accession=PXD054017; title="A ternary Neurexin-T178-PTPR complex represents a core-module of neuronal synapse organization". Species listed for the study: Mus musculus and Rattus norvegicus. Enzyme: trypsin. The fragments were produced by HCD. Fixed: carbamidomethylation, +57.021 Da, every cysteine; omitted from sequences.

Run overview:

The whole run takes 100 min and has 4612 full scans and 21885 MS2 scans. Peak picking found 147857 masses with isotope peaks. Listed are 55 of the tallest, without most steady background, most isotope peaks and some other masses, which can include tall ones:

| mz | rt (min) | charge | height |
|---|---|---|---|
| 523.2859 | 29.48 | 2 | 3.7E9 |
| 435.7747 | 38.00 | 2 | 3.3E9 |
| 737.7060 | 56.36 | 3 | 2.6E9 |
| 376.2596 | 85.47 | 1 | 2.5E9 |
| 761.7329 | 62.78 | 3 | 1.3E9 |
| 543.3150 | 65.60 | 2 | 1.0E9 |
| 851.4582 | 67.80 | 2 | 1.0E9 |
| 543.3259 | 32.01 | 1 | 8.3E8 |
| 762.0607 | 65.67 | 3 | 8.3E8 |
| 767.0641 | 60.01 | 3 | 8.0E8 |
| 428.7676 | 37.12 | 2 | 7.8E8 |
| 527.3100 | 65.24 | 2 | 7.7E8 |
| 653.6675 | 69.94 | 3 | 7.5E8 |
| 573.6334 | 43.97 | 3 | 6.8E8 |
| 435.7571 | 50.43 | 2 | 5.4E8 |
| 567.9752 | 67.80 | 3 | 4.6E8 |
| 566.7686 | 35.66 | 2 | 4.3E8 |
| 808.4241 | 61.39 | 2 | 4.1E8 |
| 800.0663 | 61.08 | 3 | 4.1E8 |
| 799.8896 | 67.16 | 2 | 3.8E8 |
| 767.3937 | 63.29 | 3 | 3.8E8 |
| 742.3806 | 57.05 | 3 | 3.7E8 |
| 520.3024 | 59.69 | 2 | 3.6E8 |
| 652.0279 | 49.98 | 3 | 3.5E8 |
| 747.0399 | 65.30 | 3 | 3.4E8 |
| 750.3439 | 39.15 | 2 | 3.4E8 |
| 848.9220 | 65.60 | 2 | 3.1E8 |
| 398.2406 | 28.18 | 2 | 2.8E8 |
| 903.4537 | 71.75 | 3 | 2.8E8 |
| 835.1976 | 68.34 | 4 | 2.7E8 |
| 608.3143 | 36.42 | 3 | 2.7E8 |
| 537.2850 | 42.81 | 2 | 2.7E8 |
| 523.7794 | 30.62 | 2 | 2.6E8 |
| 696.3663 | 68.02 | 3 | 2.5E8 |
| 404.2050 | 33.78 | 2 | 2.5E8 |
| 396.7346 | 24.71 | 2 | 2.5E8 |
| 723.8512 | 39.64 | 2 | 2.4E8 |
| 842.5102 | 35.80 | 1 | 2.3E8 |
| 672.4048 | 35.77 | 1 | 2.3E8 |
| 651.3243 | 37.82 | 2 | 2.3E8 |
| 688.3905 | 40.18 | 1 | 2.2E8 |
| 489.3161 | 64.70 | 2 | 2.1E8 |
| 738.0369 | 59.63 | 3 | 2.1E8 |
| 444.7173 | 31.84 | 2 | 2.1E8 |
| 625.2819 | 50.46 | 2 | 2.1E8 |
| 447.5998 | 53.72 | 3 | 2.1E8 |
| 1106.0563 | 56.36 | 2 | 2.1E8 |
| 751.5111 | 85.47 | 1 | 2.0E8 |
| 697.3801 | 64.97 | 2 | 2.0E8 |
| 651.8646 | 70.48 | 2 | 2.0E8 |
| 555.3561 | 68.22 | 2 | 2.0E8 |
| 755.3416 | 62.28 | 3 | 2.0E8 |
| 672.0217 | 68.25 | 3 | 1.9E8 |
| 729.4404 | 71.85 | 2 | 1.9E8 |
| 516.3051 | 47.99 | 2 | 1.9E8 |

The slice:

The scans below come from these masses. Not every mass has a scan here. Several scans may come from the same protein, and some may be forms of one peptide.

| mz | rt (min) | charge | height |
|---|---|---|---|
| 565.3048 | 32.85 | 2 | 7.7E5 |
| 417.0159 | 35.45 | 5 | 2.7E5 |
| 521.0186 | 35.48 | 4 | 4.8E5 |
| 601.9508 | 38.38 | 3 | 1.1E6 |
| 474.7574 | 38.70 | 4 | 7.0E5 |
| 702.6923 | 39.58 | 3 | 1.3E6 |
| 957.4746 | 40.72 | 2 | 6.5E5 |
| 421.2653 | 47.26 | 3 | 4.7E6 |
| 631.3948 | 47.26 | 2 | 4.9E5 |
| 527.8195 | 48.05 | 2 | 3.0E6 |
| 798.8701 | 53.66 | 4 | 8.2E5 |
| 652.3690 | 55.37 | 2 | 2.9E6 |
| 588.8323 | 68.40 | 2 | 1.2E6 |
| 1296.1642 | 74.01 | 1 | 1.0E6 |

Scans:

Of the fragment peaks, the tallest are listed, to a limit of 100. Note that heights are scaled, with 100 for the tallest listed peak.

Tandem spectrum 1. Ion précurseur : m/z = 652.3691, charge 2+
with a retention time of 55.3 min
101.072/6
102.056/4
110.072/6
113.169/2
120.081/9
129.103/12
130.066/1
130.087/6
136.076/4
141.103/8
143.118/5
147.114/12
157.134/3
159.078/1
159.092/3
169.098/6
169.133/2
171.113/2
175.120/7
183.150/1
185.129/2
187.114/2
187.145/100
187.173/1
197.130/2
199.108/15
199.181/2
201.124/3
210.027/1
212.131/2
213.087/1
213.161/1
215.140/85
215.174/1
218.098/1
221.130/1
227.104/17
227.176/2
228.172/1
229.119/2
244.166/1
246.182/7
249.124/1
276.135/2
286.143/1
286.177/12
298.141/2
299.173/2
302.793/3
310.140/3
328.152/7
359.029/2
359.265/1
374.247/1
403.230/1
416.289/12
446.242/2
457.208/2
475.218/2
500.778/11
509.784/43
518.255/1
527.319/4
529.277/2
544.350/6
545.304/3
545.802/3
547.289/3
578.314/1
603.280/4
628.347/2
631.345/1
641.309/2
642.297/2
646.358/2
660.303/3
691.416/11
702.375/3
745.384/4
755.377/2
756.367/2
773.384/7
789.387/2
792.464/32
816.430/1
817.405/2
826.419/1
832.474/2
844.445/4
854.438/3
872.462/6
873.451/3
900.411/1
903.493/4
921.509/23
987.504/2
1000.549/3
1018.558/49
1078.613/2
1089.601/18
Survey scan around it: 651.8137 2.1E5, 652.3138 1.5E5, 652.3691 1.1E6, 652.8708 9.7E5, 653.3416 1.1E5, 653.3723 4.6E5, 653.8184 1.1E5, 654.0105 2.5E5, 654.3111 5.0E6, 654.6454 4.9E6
Interpreted peaks: 101.072 is Q immonium | 102.056 is E immonium | 120.081 is F immonium | 129.103 is y1-H2O | 130.087 is y1-NH3 | 141.103 is AP-CO internal | 143.118 is GL-CO internal | 147.114 is y1 | 157.134 is LA-CO internal | 169.098 is AP internal | 171.113 is GL internal | 185.129 is LA internal | 187.145 is a2 | 197.130 is b2-H2O | 199.108 is PE-CO internal | 213.161 is LV internal | 215.140 is b2 | 221.130 is TF-CO internal | 227.104 is PE internal | 228.172 is y2-H2O | 246.182 is y2 | 249.124 is TF internal | 276.135 is FQ internal | 286.177 is b3 | 298.141 is APE internal | 299.173 is QGL internal | 310.140 is PET-H2O internal | 328.152 is PET internal | 359.265 is y3 | 416.289 is y4 | 446.242 is FQGL internal | 475.218 is PETF internal | 500.778 is y9-H2O++ | 509.784 is y9++ | 527.319 is y5-NH3 | 544.350 is y5 | 545.304 is y10++ | 545.802 is y10++ M+1 | 603.280 is PETFQ internal | 660.303 is PETFQG internal | 691.416 is y6 | 792.464 is y7 | 903.493 is y8-H2O | 921.509 is y8 | 1000.549 is y9-H2O | 1018.558 is y9 | 1089.601 is y10
Call: TLAPETFQGLVK 99%

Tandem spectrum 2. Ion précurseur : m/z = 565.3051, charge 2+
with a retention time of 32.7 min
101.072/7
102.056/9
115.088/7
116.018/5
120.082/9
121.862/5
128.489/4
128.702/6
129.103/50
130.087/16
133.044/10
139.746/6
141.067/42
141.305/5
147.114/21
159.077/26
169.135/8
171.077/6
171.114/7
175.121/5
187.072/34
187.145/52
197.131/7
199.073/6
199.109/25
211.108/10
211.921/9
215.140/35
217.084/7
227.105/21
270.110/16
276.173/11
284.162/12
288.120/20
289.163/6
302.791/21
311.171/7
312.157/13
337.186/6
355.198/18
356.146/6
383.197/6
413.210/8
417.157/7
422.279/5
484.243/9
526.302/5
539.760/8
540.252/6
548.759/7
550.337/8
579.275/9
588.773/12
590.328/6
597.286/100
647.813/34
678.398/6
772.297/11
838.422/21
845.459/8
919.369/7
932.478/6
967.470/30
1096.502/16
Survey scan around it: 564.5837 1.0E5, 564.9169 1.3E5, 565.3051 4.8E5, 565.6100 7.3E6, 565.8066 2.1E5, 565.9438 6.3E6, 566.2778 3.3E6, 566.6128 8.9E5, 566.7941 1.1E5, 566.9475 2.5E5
Interpreted peaks: none made
Call: none found

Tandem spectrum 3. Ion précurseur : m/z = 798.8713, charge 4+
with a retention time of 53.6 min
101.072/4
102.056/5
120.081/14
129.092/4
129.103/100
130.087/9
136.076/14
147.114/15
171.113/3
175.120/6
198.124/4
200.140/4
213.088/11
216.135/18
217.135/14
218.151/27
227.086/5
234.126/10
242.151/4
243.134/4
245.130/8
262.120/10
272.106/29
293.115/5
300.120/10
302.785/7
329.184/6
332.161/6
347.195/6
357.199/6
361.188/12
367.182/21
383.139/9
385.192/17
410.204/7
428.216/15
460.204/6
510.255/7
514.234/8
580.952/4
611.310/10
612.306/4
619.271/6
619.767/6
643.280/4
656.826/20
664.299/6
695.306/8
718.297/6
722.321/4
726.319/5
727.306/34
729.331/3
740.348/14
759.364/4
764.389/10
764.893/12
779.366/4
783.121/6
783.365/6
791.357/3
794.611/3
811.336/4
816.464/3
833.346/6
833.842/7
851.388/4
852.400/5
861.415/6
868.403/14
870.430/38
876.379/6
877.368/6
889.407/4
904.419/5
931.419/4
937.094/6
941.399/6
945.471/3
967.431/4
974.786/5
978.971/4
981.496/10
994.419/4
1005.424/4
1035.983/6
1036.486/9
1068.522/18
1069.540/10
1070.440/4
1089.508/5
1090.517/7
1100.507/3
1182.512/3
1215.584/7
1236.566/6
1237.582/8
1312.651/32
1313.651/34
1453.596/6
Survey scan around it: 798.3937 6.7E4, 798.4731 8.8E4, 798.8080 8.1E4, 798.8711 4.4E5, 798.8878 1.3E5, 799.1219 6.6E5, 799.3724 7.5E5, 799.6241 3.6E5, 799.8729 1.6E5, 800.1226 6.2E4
Interpreted peaks: none made
Call: no peptide assigned

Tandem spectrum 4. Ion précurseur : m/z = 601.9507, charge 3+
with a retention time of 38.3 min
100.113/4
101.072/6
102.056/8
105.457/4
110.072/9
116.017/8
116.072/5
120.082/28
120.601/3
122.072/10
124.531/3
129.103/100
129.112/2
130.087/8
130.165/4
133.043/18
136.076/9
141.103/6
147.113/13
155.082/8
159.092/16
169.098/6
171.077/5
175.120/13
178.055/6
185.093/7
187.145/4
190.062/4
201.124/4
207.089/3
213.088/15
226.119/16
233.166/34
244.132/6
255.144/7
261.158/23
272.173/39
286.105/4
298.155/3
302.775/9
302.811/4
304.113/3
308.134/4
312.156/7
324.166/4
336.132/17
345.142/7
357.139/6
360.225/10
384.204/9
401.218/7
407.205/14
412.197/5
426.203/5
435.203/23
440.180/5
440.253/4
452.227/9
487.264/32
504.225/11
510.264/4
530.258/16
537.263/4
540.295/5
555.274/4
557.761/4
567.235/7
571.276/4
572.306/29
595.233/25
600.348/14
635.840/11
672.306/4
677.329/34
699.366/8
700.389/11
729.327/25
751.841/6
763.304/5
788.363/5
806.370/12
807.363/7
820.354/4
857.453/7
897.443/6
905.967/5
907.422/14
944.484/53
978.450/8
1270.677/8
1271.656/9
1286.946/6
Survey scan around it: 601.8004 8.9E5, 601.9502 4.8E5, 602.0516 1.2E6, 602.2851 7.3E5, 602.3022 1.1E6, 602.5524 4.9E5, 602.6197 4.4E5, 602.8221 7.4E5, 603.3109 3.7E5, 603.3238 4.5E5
Interpreted peaks: 101.072 is Q immonium | 102.056 is E immonium | 110.072 is H immonium | 120.082 is F immonium | 136.076 is Y immonium | 169.098 is b2-H2O | 175.120 is y1 | 226.119 is GPA internal | 255.144 is y2-NH3 | 272.173 is y2 | 324.166 is b3 | 401.218 is y3 | 435.203 is b4-NH3 | 452.227 is b4 | 530.258 is y4 | 557.761 is y10-H2O++ | 672.306 is b6 | 677.329 is y5 | 729.327 is b7 | 788.363 is y6-H2O | 806.370 is y6 | 907.422 is y7 | 978.450 is y8
Call: VSHQGYGPATEFEEPR 99%

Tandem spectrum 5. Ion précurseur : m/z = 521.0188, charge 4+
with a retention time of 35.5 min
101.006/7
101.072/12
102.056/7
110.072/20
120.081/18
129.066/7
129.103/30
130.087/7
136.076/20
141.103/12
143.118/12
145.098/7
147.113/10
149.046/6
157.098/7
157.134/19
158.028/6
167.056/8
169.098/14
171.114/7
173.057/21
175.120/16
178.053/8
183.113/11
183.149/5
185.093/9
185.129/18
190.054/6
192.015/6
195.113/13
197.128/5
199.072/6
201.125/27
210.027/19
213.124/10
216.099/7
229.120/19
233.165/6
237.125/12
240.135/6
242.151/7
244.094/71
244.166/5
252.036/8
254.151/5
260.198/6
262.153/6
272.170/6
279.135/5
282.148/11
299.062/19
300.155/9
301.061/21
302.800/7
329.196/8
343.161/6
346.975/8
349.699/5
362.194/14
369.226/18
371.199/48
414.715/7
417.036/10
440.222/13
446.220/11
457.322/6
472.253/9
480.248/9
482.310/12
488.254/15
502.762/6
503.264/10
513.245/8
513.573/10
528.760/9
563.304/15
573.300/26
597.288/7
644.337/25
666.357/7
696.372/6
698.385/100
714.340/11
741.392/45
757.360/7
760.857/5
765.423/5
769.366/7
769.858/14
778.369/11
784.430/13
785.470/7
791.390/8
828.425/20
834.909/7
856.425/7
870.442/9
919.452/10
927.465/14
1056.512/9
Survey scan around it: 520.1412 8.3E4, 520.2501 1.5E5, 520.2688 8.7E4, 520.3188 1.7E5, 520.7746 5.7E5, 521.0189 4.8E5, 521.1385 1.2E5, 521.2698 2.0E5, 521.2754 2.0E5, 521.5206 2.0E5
Interpreted peaks: 101.072 is Q immonium | 110.072 is H immonium | 136.076 is Y immonium | 175.120 is y1 | 201.125 is a2 | 229.120 is b2 | 272.170 is y2 | 329.196 is y3 | 528.760 is y9++ | 563.304 is y5 | 573.300 is b10-NH3++ | 597.288 is y10++ | 714.340 is y12++ | 769.858 is y13-NH3++ | 778.369 is y13++ | 791.390 is y7 | 834.909 is y14++ | 870.442 is y15++ | 919.452 is y8 | 1056.512 is y9
Call: LDLAIQAYHHQNNPHGPR 99%

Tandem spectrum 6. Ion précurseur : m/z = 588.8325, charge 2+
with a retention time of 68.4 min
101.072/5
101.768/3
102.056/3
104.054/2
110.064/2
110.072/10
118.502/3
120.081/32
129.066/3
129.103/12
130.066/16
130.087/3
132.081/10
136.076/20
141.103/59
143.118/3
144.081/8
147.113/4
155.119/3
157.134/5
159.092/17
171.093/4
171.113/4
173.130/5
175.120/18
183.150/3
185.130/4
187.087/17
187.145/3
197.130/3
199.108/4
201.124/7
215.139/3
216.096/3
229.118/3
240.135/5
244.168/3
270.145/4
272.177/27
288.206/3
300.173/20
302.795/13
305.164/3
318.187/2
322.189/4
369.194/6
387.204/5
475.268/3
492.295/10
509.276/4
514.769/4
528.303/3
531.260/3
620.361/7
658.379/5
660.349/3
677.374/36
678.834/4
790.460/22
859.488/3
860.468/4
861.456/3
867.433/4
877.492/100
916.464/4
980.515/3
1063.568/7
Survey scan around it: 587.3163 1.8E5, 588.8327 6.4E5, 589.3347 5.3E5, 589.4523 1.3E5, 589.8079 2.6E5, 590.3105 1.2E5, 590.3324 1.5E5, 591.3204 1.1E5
Interpreted peaks: 101.072 is Q immonium | 120.081 is F immonium | 143.118 is LG-CO internal | 159.092 is W immonium | 171.113 is LG internal | 173.130 is SL-CO internal | 175.120 is y1 | 201.124 is SL internal | 272.177 is a2 | 300.173 is b2 | 305.164 is y2-NH3 | 322.189 is y2 | 369.194 is b3-H2O | 387.204 is b3 | 475.268 is y4-NH3 | 492.295 is y4 | 620.361 is y5 | 660.349 is y6-NH3 | 677.374 is y6 | 790.460 is y7 | 859.488 is y8-H2O | 860.468 is y8-NH3 | 877.492 is y8 | 1063.568 is y9
Call: LWSLGQGIFR 99%

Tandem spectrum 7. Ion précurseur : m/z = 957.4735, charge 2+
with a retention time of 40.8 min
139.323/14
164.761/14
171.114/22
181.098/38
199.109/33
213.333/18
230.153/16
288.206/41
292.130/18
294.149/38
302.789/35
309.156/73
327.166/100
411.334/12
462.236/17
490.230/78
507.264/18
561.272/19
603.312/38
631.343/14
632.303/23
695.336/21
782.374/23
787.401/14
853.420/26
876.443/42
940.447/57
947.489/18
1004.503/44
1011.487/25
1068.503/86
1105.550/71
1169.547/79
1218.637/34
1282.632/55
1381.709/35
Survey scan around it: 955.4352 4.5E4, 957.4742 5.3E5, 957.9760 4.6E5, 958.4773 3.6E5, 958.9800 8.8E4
Interpreted peaks: none made
Call: no reliable match

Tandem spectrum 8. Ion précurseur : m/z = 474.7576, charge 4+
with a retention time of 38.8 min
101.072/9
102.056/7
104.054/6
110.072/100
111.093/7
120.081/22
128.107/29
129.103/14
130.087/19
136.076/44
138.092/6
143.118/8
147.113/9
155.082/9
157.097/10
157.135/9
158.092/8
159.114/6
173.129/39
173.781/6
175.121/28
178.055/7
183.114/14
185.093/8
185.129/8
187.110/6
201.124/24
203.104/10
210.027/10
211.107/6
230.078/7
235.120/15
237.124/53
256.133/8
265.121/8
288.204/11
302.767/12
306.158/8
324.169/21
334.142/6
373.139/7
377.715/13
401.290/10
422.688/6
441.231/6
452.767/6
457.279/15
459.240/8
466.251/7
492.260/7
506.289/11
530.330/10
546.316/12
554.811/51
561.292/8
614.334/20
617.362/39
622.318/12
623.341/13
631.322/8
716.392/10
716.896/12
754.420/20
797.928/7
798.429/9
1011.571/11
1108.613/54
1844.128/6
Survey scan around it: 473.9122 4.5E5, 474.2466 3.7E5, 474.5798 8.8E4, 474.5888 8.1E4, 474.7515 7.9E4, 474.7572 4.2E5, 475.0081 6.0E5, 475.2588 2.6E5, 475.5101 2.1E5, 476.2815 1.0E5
Interpreted peaks: 102.056 is E immonium | 110.072 is H immonium | 136.076 is Y immonium | 155.082 is PG internal | 158.092 is y1-NH3 | 159.114 is SV-CO internal | 173.129 is a2 | 175.121 is y1 | 183.114 is b2-H2O | 185.093 is TT-H2O internal | 187.110 is SV internal | 201.124 is b2 | 203.104 is TT internal | 235.120 is HP internal | 237.124 is TY-CO internal | 265.121 is TY internal | 288.204 is y2 | 306.158 is SVH-H2O internal | 324.169 is SVH internal | 377.715 is y6++ | 401.290 is y3 | 492.260 is PGTVH internal | 506.289 is y9++ | 530.330 is y4 | 554.811 is y10++ | 614.334 is y11-H2O++ | 617.362 is y5 | 623.341 is y11++ | 631.322 is b12-H2O++ | 716.392 is y13++ | 716.896 is y13++ M+1 | 754.420 is y6 | 797.928 is y14++ | 798.429 is y14++ M+1 | 1011.571 is y9 | 1108.613 is y10
Call: VTTYSVHPGTVHSELIR 99%

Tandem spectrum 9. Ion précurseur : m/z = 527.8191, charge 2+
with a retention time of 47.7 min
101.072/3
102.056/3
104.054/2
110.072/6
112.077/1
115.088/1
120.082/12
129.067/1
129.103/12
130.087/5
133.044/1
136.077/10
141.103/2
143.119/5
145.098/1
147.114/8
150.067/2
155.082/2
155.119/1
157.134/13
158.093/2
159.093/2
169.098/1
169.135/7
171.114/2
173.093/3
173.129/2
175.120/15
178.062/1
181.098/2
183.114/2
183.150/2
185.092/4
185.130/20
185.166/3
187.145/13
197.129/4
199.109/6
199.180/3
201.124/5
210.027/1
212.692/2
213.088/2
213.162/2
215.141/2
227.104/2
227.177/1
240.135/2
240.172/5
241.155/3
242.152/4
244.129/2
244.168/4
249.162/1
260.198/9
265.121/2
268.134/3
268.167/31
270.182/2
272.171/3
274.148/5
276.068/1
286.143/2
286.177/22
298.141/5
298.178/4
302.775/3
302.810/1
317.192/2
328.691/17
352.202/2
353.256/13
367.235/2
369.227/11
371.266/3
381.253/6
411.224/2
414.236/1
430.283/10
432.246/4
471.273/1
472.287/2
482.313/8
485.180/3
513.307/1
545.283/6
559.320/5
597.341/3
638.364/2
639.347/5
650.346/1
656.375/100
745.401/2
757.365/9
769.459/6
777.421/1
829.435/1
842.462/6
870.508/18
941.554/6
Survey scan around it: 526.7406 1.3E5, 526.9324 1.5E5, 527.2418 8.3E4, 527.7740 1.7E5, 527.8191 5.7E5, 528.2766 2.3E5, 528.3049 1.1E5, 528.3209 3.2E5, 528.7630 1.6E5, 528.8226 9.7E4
Interpreted peaks: 102.056 is E immonium | 145.098 is AT-CO internal | 155.082 is AT-H2O internal | 157.134 is a2 | 158.093 is y1-NH3 | 173.093 is AT internal | 175.120 is y1 | 185.130 is b2 | 187.145 is TI-CO internal | 197.129 is TI-H2O internal | 199.109 is PE-CO internal | 215.141 is TI internal | 227.104 is PE internal | 268.167 is b3-H2O | 286.177 is b3 | 298.141 is PEA internal | 328.691 is y6++ | 381.253 is b4-H2O | 411.224 is IPEA internal | 430.283 is y4 | 471.273 is y9++ | 559.320 is y5 | 638.364 is y6-H2O | 639.347 is y6-NH3 | 656.375 is y6 | 769.459 is y7 | 870.508 is y8 | 941.554 is y9
Call: LATIPEALAR 99%

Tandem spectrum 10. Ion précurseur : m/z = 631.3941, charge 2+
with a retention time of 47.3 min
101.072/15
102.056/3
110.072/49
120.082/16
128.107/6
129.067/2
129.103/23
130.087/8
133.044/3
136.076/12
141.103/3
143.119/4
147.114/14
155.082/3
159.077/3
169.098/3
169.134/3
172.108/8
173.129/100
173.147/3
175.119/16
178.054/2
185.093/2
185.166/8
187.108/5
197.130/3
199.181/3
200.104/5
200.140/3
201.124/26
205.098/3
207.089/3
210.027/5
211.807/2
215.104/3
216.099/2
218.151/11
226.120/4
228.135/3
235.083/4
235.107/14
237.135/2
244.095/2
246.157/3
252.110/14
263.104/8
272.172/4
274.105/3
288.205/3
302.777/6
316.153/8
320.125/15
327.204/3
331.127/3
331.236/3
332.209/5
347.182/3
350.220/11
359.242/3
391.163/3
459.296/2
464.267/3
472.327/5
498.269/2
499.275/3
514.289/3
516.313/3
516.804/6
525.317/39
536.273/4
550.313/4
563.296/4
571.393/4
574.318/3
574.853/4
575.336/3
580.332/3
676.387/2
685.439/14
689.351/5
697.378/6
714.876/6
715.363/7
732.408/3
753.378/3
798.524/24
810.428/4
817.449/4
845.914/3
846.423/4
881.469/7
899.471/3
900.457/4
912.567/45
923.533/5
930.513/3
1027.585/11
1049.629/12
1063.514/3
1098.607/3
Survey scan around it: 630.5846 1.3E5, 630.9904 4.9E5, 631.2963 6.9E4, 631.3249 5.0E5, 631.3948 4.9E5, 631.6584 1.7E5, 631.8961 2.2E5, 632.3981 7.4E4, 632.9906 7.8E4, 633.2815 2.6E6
Interpreted peaks: 110.072 is H immonium | 175.119 is y1 | 185.166 is a2 | 246.157 is y2 | 327.204 is LNV internal | 332.209 is b3-H2O | 350.220 is b3 | 359.242 is y3 | 464.267 is b4 | 472.327 is y4 | 516.804 is y9-NH3++ | 525.317 is y9++ | 571.393 is y5 | 574.853 is y10++ | 685.439 is y6 | 798.524 is y7 | 912.567 is y8 | 1049.629 is y9
Call: LVHNLNVILAR 99%

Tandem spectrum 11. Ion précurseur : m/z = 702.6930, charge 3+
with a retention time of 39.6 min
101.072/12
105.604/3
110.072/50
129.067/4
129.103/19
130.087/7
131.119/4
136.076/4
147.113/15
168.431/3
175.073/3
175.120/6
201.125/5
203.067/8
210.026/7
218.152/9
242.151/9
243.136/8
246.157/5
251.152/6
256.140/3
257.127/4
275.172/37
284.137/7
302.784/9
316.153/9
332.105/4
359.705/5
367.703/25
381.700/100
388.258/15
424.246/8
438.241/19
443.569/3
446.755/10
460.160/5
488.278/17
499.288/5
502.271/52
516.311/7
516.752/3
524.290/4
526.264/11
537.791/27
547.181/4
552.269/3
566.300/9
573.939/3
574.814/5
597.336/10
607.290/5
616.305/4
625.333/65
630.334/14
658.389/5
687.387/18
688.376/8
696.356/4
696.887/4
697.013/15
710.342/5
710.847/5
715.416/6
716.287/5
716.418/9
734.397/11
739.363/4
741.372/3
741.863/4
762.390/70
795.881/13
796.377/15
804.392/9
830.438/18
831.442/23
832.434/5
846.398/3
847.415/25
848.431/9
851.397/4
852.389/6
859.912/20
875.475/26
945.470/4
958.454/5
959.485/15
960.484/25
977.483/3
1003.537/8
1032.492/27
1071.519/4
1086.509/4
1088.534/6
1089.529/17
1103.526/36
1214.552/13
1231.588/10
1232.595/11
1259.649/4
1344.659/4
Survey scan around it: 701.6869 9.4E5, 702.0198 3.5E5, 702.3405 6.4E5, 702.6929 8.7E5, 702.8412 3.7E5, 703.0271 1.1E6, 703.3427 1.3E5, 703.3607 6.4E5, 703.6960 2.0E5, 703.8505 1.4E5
Interpreted peaks: none made
Call: no peptide assigned

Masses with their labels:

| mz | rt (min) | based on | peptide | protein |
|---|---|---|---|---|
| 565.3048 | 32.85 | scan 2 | no label | - |
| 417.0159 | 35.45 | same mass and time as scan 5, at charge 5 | LDLAIQAYHHQNNPHGPR | Gjc1 |
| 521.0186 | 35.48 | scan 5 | LDLAIQAYHHQNNPHGPR | Gjc1 |
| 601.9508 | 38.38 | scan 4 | VSHQGYGPATEFEEPR | Lrpap1 |
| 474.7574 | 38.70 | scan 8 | VTTYSVHPGTVHSELIR | Rdh11 |
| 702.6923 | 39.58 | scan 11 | no label | - |
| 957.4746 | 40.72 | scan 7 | no label | - |
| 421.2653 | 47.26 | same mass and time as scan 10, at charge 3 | LVHNLNVILAR | Lrpap1 |
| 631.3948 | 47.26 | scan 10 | LVHNLNVILAR | Lrpap1 |
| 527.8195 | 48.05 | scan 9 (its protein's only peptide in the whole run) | LATIPEALAR | Gal3st3 (rests on one peptide) |
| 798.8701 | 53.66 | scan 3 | no label | - |
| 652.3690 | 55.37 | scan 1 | TLAPETFQGLVK | Rtn4rl1 |
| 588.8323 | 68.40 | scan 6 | LWSLGQGIFR | Rtn4rl1 |
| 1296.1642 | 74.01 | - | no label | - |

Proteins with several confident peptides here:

- Scans 1 and 6: 2 peptides of Reticulon-4 receptor-like 1 (Rtn4rl1, Q80WD0, Rattus norvegicus). These scans cover residues 115-126 and 185-194 of its 445 residues.
- Scans 4 and 10: 2 peptides of Alpha-2-macroglobulin receptor-associated protein (Lrpap1, Q99068, Rattus norvegicus). These scans cover residues 114-124 and 244-259 of its 360 residues.